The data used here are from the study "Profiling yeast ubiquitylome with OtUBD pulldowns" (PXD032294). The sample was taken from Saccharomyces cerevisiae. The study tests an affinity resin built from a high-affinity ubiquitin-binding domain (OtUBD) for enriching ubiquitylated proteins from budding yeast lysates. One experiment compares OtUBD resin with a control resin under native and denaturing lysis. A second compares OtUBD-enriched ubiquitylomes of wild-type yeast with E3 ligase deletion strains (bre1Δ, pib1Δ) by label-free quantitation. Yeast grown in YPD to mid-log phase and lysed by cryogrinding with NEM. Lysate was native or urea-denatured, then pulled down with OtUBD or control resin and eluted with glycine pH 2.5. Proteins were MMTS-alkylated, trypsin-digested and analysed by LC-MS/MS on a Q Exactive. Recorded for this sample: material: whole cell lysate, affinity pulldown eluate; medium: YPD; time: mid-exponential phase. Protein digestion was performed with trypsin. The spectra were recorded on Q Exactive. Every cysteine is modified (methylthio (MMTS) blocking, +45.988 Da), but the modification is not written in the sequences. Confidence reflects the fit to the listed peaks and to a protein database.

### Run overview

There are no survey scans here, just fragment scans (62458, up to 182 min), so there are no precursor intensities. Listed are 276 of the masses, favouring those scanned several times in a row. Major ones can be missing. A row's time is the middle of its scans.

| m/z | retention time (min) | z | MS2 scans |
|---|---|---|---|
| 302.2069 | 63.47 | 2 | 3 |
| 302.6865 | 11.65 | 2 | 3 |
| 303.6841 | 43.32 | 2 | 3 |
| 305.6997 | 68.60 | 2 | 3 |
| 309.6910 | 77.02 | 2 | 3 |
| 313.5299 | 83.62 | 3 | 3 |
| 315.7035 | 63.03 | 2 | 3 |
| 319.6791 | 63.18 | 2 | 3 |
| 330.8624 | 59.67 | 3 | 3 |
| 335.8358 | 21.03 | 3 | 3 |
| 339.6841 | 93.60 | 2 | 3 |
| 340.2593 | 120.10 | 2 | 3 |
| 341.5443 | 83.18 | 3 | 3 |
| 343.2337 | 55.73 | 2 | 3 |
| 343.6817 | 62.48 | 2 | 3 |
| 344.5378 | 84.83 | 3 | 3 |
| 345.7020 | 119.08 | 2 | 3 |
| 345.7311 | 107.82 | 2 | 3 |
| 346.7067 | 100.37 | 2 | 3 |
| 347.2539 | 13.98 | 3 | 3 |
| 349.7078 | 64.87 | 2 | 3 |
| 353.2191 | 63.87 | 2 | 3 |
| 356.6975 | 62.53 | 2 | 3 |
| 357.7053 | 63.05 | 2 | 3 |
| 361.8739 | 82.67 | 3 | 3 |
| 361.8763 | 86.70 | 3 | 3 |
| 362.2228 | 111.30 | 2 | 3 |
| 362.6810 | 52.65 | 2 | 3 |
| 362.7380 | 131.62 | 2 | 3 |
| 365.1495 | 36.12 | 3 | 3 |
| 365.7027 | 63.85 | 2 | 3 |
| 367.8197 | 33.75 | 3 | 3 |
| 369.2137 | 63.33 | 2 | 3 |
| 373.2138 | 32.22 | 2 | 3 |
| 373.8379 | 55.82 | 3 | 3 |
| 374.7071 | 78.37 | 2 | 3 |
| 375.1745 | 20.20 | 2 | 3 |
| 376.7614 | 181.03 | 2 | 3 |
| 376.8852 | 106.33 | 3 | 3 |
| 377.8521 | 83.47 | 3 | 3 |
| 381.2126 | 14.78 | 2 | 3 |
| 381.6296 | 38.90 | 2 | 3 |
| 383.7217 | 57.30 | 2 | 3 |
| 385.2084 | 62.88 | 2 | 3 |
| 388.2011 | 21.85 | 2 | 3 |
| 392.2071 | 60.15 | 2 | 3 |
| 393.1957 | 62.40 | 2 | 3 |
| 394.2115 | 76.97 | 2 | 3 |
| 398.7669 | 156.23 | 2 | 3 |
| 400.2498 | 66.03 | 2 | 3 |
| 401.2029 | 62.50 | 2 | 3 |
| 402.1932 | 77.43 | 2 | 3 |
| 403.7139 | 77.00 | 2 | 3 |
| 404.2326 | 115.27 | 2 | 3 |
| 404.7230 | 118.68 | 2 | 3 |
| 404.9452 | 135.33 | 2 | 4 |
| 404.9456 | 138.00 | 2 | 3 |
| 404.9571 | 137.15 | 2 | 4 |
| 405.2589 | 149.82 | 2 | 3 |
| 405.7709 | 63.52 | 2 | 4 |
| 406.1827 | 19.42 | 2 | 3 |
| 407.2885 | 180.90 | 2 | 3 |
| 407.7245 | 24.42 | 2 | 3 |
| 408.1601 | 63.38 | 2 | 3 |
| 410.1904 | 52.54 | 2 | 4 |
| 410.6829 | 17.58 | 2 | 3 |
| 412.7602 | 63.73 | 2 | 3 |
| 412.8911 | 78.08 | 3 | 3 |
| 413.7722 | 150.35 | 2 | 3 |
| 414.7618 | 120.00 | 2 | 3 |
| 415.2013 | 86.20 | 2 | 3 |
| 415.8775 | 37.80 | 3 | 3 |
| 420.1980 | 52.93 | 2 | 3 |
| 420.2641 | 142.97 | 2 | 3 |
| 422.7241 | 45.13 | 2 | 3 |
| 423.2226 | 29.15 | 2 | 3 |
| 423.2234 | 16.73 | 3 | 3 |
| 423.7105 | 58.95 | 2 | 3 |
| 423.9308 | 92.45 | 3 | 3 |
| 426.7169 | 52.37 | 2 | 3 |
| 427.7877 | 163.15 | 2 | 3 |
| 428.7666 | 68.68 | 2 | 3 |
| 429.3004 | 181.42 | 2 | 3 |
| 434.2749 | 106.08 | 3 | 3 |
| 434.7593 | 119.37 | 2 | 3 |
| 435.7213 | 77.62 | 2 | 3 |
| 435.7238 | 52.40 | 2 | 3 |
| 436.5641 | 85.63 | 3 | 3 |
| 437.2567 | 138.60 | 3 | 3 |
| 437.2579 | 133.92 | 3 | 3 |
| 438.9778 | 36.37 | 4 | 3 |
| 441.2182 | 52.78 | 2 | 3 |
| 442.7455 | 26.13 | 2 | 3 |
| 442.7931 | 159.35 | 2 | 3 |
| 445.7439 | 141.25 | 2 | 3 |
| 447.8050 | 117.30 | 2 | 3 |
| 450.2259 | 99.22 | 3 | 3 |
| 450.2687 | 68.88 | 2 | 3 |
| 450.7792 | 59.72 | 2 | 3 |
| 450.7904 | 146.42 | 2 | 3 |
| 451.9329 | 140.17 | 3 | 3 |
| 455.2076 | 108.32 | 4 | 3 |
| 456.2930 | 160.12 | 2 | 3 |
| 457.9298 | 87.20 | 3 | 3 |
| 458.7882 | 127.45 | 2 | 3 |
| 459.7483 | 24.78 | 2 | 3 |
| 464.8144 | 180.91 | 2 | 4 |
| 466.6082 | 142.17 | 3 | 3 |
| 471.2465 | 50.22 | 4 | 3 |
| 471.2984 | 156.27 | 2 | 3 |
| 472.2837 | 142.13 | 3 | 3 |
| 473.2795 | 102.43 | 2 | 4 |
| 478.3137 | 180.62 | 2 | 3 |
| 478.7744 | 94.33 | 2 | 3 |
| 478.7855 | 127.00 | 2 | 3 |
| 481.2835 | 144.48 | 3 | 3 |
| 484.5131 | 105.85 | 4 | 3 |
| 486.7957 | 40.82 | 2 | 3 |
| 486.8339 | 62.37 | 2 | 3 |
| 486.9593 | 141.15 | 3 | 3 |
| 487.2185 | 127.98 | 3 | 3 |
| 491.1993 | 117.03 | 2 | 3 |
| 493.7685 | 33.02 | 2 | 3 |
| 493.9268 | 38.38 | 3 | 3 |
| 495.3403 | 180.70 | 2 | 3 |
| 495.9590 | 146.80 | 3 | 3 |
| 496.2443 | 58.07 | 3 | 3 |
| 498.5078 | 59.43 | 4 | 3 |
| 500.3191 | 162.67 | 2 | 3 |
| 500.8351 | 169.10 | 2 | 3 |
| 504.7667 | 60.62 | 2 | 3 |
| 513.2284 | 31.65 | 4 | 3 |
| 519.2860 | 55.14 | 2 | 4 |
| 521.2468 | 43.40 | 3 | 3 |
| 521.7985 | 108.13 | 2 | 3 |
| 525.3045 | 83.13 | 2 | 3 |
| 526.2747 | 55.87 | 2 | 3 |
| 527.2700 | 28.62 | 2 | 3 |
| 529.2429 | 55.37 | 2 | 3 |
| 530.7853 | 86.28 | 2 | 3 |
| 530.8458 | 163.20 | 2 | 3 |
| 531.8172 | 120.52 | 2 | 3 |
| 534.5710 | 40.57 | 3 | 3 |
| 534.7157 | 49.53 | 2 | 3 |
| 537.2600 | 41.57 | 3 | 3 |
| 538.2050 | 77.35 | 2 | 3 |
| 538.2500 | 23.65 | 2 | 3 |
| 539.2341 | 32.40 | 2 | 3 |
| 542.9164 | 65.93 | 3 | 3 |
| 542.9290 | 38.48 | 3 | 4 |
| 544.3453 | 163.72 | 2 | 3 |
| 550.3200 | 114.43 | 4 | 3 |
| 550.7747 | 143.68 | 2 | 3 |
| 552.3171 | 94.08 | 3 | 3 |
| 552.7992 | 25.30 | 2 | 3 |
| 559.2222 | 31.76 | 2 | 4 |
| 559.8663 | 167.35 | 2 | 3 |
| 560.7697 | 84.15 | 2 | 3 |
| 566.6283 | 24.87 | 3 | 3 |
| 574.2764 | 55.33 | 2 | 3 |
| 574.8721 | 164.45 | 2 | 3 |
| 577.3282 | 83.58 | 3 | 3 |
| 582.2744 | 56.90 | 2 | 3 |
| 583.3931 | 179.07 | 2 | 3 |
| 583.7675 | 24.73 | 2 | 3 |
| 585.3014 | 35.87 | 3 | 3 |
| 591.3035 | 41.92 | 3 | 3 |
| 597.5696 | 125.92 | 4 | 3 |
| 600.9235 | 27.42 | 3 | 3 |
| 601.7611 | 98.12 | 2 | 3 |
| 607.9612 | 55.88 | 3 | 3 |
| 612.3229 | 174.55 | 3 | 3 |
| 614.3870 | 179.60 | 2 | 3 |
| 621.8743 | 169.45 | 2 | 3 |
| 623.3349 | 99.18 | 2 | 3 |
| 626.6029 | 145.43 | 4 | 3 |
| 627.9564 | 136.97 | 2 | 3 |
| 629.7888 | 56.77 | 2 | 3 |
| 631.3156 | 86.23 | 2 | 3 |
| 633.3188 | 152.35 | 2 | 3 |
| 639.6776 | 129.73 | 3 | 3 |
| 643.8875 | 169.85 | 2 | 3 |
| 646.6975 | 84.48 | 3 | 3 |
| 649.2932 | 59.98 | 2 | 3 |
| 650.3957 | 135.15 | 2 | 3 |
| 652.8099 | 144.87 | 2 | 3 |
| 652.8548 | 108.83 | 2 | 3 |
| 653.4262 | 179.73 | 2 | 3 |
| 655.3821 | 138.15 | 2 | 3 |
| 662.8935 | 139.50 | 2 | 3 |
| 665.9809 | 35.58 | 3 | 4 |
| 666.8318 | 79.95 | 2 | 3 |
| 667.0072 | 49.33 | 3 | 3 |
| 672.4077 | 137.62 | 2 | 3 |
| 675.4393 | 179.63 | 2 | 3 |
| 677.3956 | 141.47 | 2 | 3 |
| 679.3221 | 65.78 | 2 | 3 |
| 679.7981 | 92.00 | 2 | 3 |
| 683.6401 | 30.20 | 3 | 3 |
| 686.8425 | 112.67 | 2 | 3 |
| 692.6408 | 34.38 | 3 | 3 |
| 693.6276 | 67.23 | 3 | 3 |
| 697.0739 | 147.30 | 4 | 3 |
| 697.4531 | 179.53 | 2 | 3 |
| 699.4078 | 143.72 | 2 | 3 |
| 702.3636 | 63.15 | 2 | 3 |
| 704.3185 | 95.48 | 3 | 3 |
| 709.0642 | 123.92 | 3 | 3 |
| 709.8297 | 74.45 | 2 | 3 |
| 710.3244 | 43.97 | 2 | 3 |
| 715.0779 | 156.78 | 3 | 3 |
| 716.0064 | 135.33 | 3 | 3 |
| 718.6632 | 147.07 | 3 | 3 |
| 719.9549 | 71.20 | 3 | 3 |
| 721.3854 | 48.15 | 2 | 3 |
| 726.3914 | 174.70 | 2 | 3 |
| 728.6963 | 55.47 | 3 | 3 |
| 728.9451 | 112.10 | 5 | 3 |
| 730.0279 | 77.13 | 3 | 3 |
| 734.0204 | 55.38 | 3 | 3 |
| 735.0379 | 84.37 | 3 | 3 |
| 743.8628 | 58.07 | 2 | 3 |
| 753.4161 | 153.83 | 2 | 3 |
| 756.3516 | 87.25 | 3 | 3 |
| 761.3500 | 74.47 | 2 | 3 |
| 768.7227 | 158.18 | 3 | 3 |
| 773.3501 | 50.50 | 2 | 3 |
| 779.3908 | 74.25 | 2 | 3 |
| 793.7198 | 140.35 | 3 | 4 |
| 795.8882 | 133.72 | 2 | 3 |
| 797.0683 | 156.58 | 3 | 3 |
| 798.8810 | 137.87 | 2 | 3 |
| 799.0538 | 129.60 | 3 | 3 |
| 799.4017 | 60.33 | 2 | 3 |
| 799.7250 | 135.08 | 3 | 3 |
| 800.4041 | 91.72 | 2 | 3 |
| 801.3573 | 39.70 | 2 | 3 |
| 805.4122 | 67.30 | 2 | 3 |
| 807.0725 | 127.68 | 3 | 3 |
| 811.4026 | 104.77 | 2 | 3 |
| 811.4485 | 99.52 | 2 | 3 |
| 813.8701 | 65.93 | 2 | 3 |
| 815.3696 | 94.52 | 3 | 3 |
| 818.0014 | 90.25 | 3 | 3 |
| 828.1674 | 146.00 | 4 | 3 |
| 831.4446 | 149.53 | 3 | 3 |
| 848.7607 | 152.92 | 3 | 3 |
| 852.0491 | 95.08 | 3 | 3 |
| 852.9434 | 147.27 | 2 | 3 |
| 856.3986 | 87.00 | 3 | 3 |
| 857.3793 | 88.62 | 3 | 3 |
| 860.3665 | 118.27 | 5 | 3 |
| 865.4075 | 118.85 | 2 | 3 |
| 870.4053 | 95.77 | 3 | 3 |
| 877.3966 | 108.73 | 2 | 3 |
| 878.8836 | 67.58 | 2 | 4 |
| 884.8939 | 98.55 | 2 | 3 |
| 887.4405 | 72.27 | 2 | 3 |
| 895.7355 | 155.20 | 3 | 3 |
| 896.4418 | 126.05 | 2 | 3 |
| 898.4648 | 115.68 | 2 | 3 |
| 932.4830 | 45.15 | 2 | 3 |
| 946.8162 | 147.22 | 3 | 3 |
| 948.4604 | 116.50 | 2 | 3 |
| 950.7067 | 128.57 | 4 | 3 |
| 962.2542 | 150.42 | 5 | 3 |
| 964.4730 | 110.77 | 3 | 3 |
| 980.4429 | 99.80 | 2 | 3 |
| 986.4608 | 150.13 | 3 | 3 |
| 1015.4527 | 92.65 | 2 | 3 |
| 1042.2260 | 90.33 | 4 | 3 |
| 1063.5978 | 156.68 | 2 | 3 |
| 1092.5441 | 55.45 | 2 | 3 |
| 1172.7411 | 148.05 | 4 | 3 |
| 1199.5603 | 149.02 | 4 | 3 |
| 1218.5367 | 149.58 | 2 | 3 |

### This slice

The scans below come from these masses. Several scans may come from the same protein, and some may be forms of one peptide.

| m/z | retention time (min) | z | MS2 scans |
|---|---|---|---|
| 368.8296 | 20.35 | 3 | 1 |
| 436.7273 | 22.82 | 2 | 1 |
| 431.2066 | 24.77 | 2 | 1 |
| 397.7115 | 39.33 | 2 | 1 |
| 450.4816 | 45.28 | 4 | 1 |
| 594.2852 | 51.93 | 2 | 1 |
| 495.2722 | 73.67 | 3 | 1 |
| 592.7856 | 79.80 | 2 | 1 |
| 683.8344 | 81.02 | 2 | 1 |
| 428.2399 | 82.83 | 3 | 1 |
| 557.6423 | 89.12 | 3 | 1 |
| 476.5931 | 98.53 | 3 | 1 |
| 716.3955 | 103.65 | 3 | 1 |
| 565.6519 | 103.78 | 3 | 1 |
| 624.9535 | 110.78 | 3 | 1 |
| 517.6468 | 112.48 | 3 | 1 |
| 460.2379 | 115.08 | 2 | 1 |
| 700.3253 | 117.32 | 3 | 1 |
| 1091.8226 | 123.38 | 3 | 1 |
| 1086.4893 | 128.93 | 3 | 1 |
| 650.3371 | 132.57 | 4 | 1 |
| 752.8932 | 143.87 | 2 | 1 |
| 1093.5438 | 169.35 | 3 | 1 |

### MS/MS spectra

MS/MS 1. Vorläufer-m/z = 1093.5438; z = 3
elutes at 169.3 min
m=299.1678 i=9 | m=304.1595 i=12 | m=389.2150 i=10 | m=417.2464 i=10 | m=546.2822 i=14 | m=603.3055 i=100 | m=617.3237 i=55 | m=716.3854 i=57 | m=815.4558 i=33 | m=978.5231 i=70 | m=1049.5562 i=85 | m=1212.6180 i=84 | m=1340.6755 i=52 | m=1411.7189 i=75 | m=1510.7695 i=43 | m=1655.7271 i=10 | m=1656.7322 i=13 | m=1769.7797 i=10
ID: LSPYGVFNSMSGGAETGIVAQYAYVLGELER
Match confidence: highly likely, 90%
Protein: NADPH dehydrogenase 2 (OYE2, Q03558)
Explained peaks: 603.31 y5 | 1049.56 y9 | 1212.62 y10 | 1411.72 y12 | 978.52 y8 | 716.39 y6 | 617.32 b6 | 1340.68 y11 | 1510.77 y13 | 815.46 y7 | 546.28 y4 | 1656.73 b17 isotope | 304.16 y2 | 1655.73 b17 | 417.25 y3 | 299.17 VAQ internal

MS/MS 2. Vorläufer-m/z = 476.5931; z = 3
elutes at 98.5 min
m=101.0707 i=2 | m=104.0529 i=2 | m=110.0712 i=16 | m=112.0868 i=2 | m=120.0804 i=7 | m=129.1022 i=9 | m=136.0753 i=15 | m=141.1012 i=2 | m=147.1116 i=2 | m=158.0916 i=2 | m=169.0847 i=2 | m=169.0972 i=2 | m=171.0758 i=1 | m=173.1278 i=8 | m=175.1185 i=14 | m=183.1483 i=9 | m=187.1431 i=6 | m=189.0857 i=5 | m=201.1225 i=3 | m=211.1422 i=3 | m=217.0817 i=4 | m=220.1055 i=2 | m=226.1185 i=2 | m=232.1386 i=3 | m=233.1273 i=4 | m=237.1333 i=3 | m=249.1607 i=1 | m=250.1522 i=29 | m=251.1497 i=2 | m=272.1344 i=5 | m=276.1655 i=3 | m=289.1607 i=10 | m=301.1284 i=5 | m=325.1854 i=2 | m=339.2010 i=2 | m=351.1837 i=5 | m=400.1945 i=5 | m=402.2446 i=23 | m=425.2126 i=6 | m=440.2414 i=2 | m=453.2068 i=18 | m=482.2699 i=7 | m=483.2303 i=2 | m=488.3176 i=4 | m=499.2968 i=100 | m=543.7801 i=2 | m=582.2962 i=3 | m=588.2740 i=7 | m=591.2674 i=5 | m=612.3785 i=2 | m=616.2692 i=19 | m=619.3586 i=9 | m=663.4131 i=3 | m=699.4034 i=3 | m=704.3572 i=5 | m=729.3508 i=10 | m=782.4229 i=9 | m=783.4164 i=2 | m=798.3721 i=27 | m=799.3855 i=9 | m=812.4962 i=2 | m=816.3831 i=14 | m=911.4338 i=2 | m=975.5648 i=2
ID: SEVHYISIPLNR
Match confidence: almost certain, 99%
Protein: Vacuolar amino acid transporter 1 (AVT1, P47082)
Explained peaks: 499.30 y4 | 250.15 y4²⁺ | 798.37 b7-H2O | 402.24 y3 | 616.27 b5 | 453.21 b4 | 110.07 imm(H) | 136.08 imm(Y) | 175.12 y1 | 816.38 b7 | 729.35 b6 | 289.16 y2 | 183.15 IP-CO internal | 173.13 IS-CO internal | 588.27 a5 | 482.27 y4-NH3 | 425.21 a4 | 189.09 a2 | 272.13 y2-NH3 | 400.19 VHY internal | 301.13 HY internal | 217.08 b2 | 211.14 IP internal | 201.12 IS internal | 237.13 VH internal | 325.19 PLN internal | 612.38 y5 | 158.09 y1-NH3 | 975.56 y8 | 812.50 y7 | 112.09 imm(R-NH3)

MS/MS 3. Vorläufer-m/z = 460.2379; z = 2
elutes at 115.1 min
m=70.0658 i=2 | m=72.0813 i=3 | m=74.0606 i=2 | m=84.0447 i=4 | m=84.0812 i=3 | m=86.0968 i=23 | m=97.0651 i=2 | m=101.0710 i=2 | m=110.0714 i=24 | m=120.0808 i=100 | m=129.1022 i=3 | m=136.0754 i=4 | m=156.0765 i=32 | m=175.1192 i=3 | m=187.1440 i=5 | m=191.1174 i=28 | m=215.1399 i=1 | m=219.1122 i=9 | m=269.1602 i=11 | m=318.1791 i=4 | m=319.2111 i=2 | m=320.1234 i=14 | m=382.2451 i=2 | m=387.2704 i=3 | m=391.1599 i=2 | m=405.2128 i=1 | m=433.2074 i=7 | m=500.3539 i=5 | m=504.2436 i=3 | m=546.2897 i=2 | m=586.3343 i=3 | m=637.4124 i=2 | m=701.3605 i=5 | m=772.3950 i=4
ID: KNMEEIR
Match confidence: less likely, 30%
Protein: J protein JJJ1 (JJJ1, P53863), if the peptide is right
Explained peaks: 86.10 imm(L/I) | 84.04 imm(E-H2O) | 84.08 imm(K-NH3) | 175.12 y1 | 546.29 y4

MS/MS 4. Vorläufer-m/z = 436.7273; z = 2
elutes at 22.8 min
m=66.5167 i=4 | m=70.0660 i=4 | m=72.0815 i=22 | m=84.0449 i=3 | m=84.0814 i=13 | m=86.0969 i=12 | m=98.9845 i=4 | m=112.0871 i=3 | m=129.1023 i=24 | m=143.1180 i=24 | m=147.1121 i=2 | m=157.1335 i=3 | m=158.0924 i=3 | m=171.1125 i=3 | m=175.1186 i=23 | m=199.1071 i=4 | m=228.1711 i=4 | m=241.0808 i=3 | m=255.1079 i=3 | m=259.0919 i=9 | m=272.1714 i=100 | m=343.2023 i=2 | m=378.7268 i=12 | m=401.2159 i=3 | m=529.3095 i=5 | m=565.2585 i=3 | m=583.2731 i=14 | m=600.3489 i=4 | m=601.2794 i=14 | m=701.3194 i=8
ID: EEVKDPR
Match confidence: more likely than not, 70%
Protein: NADPH dehydrogenase 2 (OYE2, Q03558), if the peptide is right
Explained peaks: 272.17 y2 | 175.12 y1 | 72.08 imm(V) | 583.27 b5-H2O | 601.28 b5 | 84.08 imm(K-NH3) | 259.09 b2 | 228.17 VK internal | 70.07 imm(P) | 112.09 imm(R-NH3) | 84.04 imm(E-H2O) | 158.09 y1-NH3 | 241.08 b2-H2O

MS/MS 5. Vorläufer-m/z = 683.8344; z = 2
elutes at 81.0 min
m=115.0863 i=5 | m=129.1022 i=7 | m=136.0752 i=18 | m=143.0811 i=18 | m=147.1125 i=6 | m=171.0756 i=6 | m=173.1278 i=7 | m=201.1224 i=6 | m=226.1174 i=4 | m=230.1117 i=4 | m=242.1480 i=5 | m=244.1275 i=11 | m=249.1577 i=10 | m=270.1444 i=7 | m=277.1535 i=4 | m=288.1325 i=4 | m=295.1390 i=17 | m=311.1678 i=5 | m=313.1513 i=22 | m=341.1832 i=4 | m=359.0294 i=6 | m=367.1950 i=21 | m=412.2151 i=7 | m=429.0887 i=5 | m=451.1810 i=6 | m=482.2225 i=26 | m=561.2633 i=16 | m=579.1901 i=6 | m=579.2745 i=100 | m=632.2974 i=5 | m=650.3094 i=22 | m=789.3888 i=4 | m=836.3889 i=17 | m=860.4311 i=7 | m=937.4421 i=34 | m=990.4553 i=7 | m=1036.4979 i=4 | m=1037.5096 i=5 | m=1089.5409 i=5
ID: AATSVTWAPN(deam)GYK
Match confidence: almost certain, 99%
Protein: Actin-related protein 2/3 complex subunit 1 (ARC40, P38328)
Explained peaks: 579.27 y5 | 937.44 y8 | 482.22 y4 | 650.31 y6 | 313.15 b4-H2O | 367.20 y3 | 143.08 b2 | 136.08 imm(Y) | 836.39 y7 | 244.13 b3 | 129.10 y1-H2O | 173.13 VT-CO internal | 412.22 b5-H2O | 147.11 y1 | 201.12 VT internal | 115.09 a2 | 1037.51 y9 isotope | 1036.50 y9 | 288.13 TW internal | 226.12 b3-H2O

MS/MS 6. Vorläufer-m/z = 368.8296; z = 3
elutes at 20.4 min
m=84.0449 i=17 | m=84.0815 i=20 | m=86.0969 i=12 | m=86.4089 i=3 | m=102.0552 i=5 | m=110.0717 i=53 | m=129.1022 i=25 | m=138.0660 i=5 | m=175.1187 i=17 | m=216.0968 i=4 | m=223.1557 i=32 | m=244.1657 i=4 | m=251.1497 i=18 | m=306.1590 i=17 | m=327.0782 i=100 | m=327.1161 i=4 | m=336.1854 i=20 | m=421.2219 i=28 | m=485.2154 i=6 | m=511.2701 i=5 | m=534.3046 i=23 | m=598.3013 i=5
ID: TNHTTEDMR
Match confidence: highly likely, 90%
Protein: Serine/threonine-protein kinase AKL1 (AKL1, P38080)
Explained peaks: 110.07 imm(H) | 306.16 y2 | 84.04 imm(E-H2O) | 175.12 y1 | 102.06 imm(E) | 216.10 b2

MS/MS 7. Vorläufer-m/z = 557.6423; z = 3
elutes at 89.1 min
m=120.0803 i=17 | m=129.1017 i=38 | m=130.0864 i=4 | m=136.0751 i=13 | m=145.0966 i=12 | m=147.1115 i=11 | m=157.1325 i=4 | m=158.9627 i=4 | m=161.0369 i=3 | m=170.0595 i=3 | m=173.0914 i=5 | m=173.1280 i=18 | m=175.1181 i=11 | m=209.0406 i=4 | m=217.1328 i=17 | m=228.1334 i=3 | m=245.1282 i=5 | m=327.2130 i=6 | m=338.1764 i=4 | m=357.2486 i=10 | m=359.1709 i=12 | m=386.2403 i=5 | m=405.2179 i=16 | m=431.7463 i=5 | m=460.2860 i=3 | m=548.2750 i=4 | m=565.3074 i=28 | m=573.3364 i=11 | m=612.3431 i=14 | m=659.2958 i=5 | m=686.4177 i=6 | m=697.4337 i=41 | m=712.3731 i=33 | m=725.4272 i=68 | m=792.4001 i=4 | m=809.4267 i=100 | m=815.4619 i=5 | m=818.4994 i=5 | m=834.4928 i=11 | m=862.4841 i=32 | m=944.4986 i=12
ID: VARPTSLHPFNIYR
Match confidence: almost certain, 99%
Protein: Anthranilate synthase component 1 (TRP2, P00899)
Explained peaks: 809.43 y6 | 725.43 b7 | 697.43 a7 | 712.37 y5 | 862.48 b8 | 565.31 y4 | 120.08 imm(F) | 217.13 PF-CO internal | 405.22 y6²⁺ | 612.34 b6 | 136.08 imm(Y) | 359.17 PFN internal | 175.12 y1 | 834.49 a8 | 327.21 b3 | 245.13 PF internal | 431.75 b8²⁺ | 792.40 y6-NH3 | 548.28 y4-NH3 | 228.13 NI internal

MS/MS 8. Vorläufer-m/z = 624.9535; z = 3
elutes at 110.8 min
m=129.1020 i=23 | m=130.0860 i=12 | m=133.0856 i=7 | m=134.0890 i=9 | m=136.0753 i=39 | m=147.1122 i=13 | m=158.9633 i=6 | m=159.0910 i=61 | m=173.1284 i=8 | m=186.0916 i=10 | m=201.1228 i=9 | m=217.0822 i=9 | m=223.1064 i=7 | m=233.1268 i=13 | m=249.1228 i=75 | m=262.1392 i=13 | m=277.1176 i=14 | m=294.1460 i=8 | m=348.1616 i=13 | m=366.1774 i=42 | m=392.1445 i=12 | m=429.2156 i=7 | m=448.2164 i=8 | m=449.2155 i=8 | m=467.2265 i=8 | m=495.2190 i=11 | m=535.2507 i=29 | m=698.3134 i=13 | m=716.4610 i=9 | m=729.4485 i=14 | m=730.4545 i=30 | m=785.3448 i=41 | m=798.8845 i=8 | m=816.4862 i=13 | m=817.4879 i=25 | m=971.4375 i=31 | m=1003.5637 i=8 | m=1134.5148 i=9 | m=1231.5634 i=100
ID: FEDIHPYSVSYSWDK
Match confidence: almost certain, 99%
Protein: Heat shock protein homolog SSE1 (SSE1, P32589)
Explained peaks: 1231.56 y10 | 249.12 a2 | 159.09 imm(W) | 366.18 DIH internal | 785.34 y6 | 136.08 imm(Y) | 971.44 y8 | 535.25 y4 | 129.10 y1-H2O | 277.12 b2 | 698.31 y5 | 262.14 y2 | 147.11 y1 | 392.14 b3 | 130.09 y1-NH3 | 495.22 b8²⁺ | 1134.51 y9 | 448.22 y3

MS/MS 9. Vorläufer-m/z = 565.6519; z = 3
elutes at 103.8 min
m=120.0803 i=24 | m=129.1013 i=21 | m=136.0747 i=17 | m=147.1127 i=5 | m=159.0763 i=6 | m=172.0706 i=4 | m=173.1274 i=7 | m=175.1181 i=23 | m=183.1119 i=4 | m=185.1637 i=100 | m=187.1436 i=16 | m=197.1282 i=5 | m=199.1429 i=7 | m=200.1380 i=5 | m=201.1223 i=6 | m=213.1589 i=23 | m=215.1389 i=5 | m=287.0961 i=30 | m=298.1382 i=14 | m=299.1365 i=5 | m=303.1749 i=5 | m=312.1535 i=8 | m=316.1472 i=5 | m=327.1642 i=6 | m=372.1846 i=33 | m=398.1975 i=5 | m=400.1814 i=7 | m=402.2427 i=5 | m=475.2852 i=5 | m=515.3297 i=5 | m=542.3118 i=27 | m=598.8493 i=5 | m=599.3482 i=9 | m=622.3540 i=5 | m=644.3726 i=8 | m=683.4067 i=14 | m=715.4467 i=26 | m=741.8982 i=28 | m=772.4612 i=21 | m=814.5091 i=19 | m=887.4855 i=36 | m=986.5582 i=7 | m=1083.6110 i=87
ID: LVGGGDLPVDKEILNR
Match confidence: almost certain, 99%
Protein: MAP-homologous protein 1 (MHP1, P43638)
Explained peaks: 185.16 a2 | 1083.61 y9 | 887.49 y7 | 287.10 GGGD internal | 741.90 y14²⁺ | 542.31 y9²⁺ | 175.12 y1 | 213.16 b2 | 772.46 y6 | 312.15 PVD internal | 644.37 y5 | 986.56 y8 | 402.24 y3 | 515.33 y4 | 598.85 y10²⁺ | 197.13 PV internal | 172.07 GGG internal

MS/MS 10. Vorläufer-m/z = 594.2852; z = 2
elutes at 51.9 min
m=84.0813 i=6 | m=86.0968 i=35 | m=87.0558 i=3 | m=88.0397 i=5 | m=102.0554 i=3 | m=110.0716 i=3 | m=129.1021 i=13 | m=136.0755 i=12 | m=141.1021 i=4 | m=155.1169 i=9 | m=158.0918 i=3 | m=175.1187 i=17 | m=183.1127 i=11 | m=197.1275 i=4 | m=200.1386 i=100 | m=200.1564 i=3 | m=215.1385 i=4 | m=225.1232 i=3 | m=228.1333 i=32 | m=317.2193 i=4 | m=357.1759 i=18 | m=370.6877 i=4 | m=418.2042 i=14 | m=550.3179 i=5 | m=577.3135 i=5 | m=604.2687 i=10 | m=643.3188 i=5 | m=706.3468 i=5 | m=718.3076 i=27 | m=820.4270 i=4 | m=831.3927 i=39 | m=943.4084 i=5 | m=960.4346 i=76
ID: NIELNADNER
Match confidence: almost certain, 99%
Protein: Vacuolar amino acid transporter 1 (AVT1, P47082)
Explained peaks: 200.14 a2 | 960.43 y8 | 831.39 y7 | 86.10 imm(L/I) | 228.13 b2 | 718.31 y6 | 357.18 b3 | 175.12 y1 | 418.20 y3 | 604.27 y5 | 943.41 y8-NH3 | 88.04 imm(D) | 102.06 imm(E) | 158.09 y1-NH3 | 87.06 a1

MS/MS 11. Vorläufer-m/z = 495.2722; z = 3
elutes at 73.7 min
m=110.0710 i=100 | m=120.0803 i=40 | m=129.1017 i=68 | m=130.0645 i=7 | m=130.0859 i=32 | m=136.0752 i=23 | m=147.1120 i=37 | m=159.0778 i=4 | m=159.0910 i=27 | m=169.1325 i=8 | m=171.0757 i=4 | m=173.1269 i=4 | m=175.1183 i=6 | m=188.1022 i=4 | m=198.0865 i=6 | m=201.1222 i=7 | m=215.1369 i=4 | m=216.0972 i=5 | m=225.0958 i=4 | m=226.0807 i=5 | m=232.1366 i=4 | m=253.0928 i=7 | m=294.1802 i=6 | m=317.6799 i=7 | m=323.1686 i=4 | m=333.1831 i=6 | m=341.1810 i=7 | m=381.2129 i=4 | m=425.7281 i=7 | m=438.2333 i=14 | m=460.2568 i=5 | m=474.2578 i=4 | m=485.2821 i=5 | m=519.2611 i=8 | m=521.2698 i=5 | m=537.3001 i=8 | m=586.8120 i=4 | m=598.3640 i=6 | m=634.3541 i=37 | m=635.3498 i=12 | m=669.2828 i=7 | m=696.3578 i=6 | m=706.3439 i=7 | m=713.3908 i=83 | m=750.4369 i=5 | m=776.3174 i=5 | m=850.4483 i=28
ID: RQSILDHPVGSFK
Match confidence: almost certain, 99%
Protein: Vacuolar amino acid transporter 1 (AVT1, P47082)
Explained peaks: 110.07 imm(H) | 713.39 b6 | 129.10 y1-H2O | 120.08 imm(F) | 634.35 y6 | 147.11 y1 | 130.09 y1-NH3 | 850.45 b7 | 438.23 y4 | 537.30 y5 | 201.12 SI internal | 425.73 b7²⁺ | 317.68 y6²⁺ | 341.18 PVGS internal | 253.09 DH internal | 598.36 b5 | 696.36 b6-NH3 | 198.09 QS-H2O internal | 294.18 y2 | 485.28 b4 | 216.10 QS internal | 173.13 SI-CO internal | 586.81 b11-H2O²⁺ | 188.10 QS-CO internal | 474.26 b8²⁺ | 381.21 y3 | 225.10 DH-CO internal

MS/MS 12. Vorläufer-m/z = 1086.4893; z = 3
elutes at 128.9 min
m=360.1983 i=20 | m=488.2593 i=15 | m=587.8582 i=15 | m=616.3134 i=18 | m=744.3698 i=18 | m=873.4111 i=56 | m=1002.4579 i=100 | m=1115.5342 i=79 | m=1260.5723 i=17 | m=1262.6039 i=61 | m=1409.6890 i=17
ID: MNVAYHSTNELSNDASNFFLEEQQQGQR
Match confidence: highly likely, 90%
Protein: Serine/threonine-protein kinase AKL1 (AKL1, P38080)
Explained peaks: 1002.46 y8 | 1115.53 y9 | 1262.60 y10 | 873.41 y7 | 360.20 y3 | 616.31 y5 | 744.37 y6 | 1409.69 y11 | 1260.57 b11 | 488.26 y4

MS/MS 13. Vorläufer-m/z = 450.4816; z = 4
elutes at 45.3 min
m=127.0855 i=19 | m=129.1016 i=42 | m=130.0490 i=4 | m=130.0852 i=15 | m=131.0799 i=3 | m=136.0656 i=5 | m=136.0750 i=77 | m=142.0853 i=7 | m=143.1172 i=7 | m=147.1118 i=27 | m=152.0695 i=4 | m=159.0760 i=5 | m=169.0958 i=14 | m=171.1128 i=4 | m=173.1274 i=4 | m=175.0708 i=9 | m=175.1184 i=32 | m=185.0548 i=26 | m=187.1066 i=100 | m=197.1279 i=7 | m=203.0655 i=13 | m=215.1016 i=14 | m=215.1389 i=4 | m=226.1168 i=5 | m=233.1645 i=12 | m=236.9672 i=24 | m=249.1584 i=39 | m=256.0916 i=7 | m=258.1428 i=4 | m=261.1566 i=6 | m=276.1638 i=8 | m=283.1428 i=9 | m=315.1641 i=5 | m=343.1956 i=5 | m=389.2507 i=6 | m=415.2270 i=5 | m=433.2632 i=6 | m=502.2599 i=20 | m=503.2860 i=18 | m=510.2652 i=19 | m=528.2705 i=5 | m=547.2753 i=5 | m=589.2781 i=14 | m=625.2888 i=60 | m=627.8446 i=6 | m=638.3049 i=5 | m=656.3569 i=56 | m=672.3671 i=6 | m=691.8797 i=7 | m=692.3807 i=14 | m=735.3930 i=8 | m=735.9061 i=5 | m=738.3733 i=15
ID: DVDSAPRPSEK(gg)NLTR
Match confidence: highly likely, 85%
Protein: Trafficking protein particle complex III-specific subunit 85 (TRS85, P46944)
Explained peaks: 187.11 a2 | 656.36 y10²⁺ | 175.12 y1 | 503.29 y4 | 215.10 b2 | 276.16 y2 | 735.39 y12²⁺ | 691.88 y11²⁺ | 389.25 y3

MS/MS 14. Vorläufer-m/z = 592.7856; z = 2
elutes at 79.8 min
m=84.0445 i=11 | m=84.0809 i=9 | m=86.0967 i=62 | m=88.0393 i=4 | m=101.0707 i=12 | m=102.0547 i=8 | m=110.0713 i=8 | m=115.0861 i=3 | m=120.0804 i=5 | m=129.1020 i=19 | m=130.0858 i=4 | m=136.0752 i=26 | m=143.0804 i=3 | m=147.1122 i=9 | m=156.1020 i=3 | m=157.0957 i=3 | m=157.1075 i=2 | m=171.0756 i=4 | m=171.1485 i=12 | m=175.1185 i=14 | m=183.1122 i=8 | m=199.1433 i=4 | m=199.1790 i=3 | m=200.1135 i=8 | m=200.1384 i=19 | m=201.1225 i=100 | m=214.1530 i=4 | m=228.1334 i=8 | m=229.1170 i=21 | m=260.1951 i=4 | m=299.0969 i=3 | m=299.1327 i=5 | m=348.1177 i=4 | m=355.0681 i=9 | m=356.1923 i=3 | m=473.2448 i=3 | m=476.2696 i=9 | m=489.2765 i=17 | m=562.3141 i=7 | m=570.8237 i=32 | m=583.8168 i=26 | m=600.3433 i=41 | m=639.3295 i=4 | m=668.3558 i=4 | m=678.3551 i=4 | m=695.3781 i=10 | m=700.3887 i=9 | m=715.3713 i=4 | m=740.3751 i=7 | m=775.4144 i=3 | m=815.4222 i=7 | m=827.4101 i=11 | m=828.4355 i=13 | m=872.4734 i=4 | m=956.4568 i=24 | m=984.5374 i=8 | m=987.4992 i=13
ID: DIESTYSEIK
Match confidence: almost certain, 99%
Protein: Trafficking protein particle complex III-specific subunit 85 (TRS85, P46944)
Explained peaks: 201.12 a2 | 86.10 imm(L/I) | 136.08 imm(Y) | 956.46 y8 | 229.12 b2 | 129.10 y1-H2O | 827.41 y7 | 84.04 imm(E-H2O) | 147.11 y1 | 476.27 y4 | 84.08 imm(K-NH3) | 102.05 imm(E) | 740.38 y6 | 639.33 y5 | 260.20 y2 | 88.04 a1 | 130.09 y1-NH3

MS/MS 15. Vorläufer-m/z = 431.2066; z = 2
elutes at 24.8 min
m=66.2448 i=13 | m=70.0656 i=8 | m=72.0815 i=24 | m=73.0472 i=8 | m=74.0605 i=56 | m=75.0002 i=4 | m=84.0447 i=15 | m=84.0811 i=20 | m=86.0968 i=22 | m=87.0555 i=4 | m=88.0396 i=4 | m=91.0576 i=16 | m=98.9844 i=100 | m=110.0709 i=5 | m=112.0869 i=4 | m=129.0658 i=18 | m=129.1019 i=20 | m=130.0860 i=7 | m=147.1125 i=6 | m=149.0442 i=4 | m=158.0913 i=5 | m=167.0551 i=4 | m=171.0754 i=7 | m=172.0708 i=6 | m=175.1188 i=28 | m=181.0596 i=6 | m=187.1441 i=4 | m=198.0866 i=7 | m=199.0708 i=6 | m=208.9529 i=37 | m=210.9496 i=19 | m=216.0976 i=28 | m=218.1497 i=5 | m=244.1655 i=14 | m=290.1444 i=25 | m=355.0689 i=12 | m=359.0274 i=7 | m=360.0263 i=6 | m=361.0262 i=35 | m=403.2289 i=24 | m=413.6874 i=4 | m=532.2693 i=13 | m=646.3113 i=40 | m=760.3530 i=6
ID: TNNELDR
Match confidence: almost certain, 99%
Protein: Anthranilate synthase component 1 (TRP2, P00899)
Explained peaks: 74.06 a1 | 646.31 y5 | 175.12 y1 | 216.10 b2 | 290.14 y2 | 403.23 y3 | 86.10 imm(L/I) | 84.04 imm(E-H2O) | 532.27 y4 | 198.09 b2-H2O | 760.35 y6 | 199.07 b2-NH3 | 158.09 y1-NH3 | 87.06 imm(N) | 112.09 imm(R-NH3) | 88.04 imm(D)

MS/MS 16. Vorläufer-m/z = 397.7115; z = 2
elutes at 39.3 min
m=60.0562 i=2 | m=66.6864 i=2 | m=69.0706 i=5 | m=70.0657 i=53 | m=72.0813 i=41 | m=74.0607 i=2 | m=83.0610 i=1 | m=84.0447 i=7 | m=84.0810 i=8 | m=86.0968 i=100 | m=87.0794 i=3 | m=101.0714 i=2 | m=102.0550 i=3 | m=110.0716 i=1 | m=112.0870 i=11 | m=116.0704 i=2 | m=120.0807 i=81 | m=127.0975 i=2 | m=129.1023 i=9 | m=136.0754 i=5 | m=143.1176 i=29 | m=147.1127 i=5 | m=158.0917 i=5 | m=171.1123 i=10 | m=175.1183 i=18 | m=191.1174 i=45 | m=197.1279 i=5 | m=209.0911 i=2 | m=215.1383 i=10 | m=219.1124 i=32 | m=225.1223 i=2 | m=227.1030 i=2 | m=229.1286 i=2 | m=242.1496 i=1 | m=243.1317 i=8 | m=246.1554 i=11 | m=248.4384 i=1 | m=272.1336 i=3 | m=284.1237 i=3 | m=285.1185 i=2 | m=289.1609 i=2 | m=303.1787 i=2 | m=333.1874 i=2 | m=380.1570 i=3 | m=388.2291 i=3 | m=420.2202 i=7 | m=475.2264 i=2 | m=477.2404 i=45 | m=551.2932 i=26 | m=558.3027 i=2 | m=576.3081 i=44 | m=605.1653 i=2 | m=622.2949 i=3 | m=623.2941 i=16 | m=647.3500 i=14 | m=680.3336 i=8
ID: FAVGSSAR
Match confidence: almost certain, 99%
Protein: Actin-related protein 2/3 complex subunit 1 (ARC40, P38328)
Explained peaks: 120.08 imm(F) | 477.24 y5 | 191.12 a2 | 576.31 y6 | 72.08 imm(V) | 219.11 b2 | 143.12 AV-CO internal | 175.12 y1 | 647.35 y7 | 246.16 y2 | 112.09 imm(R-NH3) | 171.11 AV internal | 420.22 y4 | 158.09 y1-NH3 | 229.13 y2-NH3 | 333.19 y3 | 558.30 y6-H2O

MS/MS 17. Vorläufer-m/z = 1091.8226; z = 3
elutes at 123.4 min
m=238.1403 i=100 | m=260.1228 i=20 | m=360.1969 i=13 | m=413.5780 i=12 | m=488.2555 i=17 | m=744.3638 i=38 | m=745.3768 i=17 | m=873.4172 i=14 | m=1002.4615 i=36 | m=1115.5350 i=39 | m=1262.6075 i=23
Against scan 12, this peptide measures about 16.00 Da heavier. Recurring here: scan 12's y3, y4, y6, y7, y8, y9 and y10.
ID: M(ox)NVAYHSTNELSNDASNFFLEEQQQGQR
Match confidence: highly likely, 90%
Protein: Serine/threonine-protein kinase AKL1 (AKL1, P38080)
Explained peaks: 1115.54 y9 | 744.36 y6 | 1002.46 y8 | 1262.61 y10 | 488.26 y4 | 873.42 y7 | 360.20 y3

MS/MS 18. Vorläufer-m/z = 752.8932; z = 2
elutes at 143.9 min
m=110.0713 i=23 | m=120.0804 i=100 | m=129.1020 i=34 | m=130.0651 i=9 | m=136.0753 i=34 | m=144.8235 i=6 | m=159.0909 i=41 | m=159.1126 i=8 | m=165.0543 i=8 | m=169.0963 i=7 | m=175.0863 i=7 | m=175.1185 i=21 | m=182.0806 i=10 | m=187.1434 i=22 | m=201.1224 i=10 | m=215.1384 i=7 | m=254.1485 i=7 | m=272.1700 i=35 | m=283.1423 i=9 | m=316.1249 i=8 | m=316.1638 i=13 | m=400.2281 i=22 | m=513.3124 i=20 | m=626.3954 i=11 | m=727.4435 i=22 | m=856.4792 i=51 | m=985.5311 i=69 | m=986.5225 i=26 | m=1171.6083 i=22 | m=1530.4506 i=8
ID: VSFWEETILQPR
Match confidence: almost certain, 99%
Protein: Trafficking protein particle complex III-specific subunit 85 (TRS85, P46944)
Explained peaks: 120.08 imm(F) | 985.53 y8 | 856.48 y7 | 159.09 imm(W) | 272.17 y2 | 1171.61 y9 | 187.14 TI-CO internal | 727.44 y6 | 400.23 y3 | 175.12 y1 | 513.31 y4 | 316.16 b3-H2O | 626.40 y5 | 159.11 a2 | 215.14 TI internal | 169.10 b2-H2O

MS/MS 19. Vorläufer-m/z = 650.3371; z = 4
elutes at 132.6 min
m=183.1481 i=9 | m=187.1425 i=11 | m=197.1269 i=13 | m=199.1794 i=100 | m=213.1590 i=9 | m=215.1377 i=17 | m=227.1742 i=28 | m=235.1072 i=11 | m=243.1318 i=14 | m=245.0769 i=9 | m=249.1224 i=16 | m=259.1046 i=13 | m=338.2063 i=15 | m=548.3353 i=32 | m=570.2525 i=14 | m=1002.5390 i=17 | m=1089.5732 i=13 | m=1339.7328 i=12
ID: LLEFDENVELGHLSPDELSSVKK
Match confidence: about even, 60%
Protein: Serine/threonine-protein kinase RIM11/MSD1 (RIM11, P38615), if the peptide is right
Explained peaks: 199.18 a2 | 548.34 y5 | 227.17 b2 | 215.14 LE-CO internal | 1002.54 y9 | 338.21 b3-H2O | 243.13 LE internal | 1089.57 y10 | 1339.73 y12 | 245.08 DE internal

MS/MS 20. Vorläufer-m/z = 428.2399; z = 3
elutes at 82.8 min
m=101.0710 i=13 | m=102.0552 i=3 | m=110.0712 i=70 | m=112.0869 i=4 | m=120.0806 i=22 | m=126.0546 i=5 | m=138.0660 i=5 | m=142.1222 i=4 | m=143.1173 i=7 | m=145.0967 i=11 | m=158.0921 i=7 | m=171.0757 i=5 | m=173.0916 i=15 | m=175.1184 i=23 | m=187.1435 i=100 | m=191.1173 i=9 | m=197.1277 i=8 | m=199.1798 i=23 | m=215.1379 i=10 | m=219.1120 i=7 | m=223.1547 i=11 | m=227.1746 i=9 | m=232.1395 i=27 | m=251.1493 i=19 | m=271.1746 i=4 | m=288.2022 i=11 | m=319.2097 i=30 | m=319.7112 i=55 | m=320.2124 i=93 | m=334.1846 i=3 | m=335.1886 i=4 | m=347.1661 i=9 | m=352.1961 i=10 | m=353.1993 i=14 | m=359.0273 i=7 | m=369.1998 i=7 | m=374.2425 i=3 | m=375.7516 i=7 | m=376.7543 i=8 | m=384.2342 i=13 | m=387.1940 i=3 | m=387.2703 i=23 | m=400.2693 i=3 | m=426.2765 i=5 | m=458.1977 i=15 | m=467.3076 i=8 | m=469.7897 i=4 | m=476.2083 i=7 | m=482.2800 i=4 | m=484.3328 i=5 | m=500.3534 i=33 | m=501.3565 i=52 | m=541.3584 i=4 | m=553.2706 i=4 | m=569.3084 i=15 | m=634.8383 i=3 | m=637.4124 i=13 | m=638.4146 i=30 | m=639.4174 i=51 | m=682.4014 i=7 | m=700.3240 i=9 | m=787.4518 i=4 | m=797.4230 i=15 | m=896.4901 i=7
ID: TITAVDISIHGR
Match confidence: almost certain, 99%
Protein: Actin-related protein 2/3 complex subunit 1 (ARC40, P38328)
Explained peaks: 187.14 a2 | 110.07 imm(H) | 232.14 y2 | 175.12 y1 | 797.42 y7 | 569.31 y5 | 215.14 b2 | 197.13 b2-H2O | 682.40 y6 | 896.49 y8 | 369.20 y3 | 158.09 y1-NH3 | 112.09 imm(R-NH3) | 482.28 y4

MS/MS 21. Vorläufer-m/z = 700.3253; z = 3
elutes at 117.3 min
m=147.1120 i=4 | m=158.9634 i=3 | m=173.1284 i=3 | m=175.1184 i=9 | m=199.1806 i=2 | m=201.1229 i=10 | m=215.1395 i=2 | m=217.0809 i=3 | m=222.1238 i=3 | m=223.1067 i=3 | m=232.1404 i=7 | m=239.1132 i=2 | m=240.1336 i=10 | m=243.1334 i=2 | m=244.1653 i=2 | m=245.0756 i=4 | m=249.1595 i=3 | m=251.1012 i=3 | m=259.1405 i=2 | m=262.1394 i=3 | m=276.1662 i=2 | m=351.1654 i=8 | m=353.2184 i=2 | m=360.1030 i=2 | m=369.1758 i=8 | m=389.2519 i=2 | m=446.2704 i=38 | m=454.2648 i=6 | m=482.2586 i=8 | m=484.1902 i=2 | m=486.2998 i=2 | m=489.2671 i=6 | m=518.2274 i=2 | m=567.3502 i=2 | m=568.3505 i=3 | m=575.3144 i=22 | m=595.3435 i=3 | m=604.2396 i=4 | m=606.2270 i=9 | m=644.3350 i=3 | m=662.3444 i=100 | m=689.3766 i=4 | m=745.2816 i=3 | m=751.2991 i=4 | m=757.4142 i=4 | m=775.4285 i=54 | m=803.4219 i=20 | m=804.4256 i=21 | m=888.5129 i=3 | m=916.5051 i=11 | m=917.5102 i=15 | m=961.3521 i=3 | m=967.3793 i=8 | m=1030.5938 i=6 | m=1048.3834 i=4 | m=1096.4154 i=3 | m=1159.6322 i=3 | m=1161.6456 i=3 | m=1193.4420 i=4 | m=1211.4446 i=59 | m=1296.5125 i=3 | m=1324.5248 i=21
ID: YSTDHFTDEDILSEGLTR
Match confidence: almost certain, 99%
Protein: Trafficking protein particle complex III-specific subunit 85 (TRS85, P46944)
Explained peaks: 662.34 y6 | 1211.44 b10 | 775.43 y7 | 446.27 y4 | 575.31 y5 | 1324.52 b11 | 201.12 LS internal | 175.12 y1 | 606.23 b10²⁺ | 967.38 b8 | 757.41 y7-H2O | 1193.44 b10-H2O | 245.08 DE internal | 751.30 b6 | 604.24 b5 | 888.51 y8 | 1096.42 b9 | 223.11 a2 | 644.34 y6-H2O | 173.13 LS-CO internal | 217.08 TD internal | 251.10 b2 | 484.19 b8²⁺ | 389.25 y3 | 360.10 DED internal | 276.17 y2 | 259.14 y2-NH3 | 215.14 LT internal

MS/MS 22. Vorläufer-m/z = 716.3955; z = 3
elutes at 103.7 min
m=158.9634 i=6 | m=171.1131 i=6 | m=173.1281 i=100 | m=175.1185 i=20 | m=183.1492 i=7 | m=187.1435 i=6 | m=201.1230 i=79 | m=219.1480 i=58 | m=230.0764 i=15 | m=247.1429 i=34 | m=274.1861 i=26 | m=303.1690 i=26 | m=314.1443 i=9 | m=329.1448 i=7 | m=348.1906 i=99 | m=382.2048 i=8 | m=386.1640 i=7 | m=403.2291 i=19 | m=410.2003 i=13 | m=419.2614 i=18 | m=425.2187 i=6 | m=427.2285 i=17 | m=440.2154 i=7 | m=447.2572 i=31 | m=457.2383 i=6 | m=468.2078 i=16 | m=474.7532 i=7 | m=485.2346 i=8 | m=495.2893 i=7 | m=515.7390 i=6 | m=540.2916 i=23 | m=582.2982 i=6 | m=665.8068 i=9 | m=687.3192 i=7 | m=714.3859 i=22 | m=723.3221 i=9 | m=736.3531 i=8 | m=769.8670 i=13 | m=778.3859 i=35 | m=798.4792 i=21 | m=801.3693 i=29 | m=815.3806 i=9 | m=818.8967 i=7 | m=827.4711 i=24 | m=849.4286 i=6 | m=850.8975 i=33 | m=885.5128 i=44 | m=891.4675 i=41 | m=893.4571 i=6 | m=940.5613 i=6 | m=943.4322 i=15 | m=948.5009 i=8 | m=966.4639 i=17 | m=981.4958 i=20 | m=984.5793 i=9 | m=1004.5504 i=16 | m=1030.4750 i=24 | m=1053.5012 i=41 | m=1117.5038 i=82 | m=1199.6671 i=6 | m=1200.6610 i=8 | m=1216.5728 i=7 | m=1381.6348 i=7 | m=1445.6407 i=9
ID: FSHVQHLVSQVSGVLRPEK
Match confidence: highly likely, 90%
Protein: Anthranilate synthase component 1 (TRP2, P00899)
Explained peaks: 885.51 y8 | 798.48 y7 | 984.58 y9 | 948.50 b8 | 736.35 b6 | 1200.66 y11 isotope | 474.75 b8²⁺ | 1199.67 y11 | 425.22 b7²⁺ | 582.30 b10²⁺ | 849.43 b7

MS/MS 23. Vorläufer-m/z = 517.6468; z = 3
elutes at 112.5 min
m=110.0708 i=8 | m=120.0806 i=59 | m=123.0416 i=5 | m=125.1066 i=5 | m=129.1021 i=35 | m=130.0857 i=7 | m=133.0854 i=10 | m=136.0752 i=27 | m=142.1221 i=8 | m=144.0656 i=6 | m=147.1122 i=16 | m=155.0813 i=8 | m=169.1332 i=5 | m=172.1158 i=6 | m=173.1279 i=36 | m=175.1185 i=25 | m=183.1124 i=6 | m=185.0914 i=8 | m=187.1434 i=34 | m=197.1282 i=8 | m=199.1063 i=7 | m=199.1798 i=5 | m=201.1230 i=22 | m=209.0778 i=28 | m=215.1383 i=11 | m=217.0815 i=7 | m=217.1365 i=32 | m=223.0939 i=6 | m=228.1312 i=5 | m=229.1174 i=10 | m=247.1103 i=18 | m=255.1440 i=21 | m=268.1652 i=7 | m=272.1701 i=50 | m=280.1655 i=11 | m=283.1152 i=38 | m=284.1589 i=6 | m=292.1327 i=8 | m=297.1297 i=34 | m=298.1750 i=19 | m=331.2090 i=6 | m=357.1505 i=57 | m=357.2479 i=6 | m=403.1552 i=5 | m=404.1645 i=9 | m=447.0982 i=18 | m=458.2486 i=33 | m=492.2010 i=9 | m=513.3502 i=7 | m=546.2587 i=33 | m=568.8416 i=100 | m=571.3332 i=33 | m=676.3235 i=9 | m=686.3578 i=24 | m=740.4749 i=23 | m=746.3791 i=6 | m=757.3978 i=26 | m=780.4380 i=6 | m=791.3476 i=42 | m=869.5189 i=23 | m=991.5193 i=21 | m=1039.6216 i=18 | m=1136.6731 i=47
ID: ITTVPGLENIRPLK
Match confidence: almost certain, 99%
Protein: MAP-homologous protein 1 (MHP1, P43638)
Explained peaks: 568.84 y10²⁺ | 1136.67 y10 | 129.10 y1-H2O | 187.14 a2 | 740.47 y6 | 869.52 y7 | 298.18 b3-H2O | 1039.62 y9 | 147.11 y1 | 215.14 b2 | 197.13 b2-H2O | 513.35 y4 | 268.17 PGL internal | 130.09 y1-NH3 | 357.25 y3

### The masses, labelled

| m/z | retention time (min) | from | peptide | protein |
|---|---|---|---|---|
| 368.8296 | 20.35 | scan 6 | TNHTTEDMR | AKL1 |
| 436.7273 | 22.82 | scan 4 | EEVKDPR (uncertain) | OYE2, if the peptide is right |
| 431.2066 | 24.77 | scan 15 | TNNELDR | TRP2 |
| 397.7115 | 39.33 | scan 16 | FAVGSSAR | ARC40 |
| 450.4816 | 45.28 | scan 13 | DVDSAPRPSEK(gg)NLTR | TRS85 |
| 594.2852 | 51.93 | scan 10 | NIELNADNER | AVT1 |
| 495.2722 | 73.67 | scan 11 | RQSILDHPVGSFK | AVT1 |
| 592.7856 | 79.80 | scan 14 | DIESTYSEIK | TRS85 |
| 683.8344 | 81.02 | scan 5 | AATSVTWAPN(deam)GYK | ARC40 |
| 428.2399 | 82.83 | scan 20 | TITAVDISIHGR | ARC40 |
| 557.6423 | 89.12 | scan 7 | VARPTSLHPFNIYR | TRP2 |
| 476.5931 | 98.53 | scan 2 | SEVHYISIPLNR | AVT1 |
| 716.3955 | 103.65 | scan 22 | FSHVQHLVSQVSGVLRPEK | TRP2 |
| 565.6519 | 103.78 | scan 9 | LVGGGDLPVDKEILNR | MHP1 |
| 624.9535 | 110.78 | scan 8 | FEDIHPYSVSYSWDK | SSE1 |
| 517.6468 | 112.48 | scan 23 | ITTVPGLENIRPLK | MHP1 |
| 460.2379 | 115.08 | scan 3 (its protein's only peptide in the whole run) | KNMEEIR (only a guess) | JJJ1, if the peptide is right (rests on one peptide) |
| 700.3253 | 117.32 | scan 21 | YSTDHFTDEDILSEGLTR | TRS85 |
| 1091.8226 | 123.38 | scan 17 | M(ox)NVAYHSTNELSNDASNFFLEEQQQGQR | AKL1 |
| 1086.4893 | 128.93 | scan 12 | MNVAYHSTNELSNDASNFFLEEQQQGQR | AKL1 |
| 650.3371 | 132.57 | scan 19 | LLEFDENVELGHLSPDELSSVKK (uncertain) | RIM11, if the peptide is right |
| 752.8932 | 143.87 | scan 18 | VSFWEETILQPR | TRS85 |
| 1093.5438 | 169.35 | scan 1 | LSPYGVFNSMSGGAETGIVAQYAYVLGELER | OYE2 |

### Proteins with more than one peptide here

- Scans 2, 10 and 11: 3 peptides of Vacuolar amino acid transporter 1 (AVT1, P47082). These scans cover residues 15-26, 48-60 and 80-89 of its 602 residues.
- Scans 5, 16 and 20: 3 peptides of Actin-related protein 2/3 complex subunit 1 (ARC40, P38328). These scans cover residues 65-76 and 109-129 of its 384 residues.
- Scans 6, 12 and 17: 2 peptides of Serine/threonine-protein kinase AKL1 (AKL1, P38080). These scans cover residues 568-595 and 760-768 of its 1108 residues.
- Scans 7, 15 and 22: 3 peptides of Anthranilate synthase component 1 (TRP2, P00899). These scans cover residues 68-74, 258-271 and 375-393 of its 507 residues.
- Scans 9 and 23: 2 peptides of MAP-homologous protein 1 (MHP1, P43638). These scans cover residues 434-447 and 1252-1267 of its 1398 residues.
- Scans 13, 14, 18 and 21: 4 peptides of Trafficking protein particle complex III-specific subunit 85 (TRS85, P46944). These scans cover residues 359-370, 601-618, 648-657 and 677-691 of its 698 residues.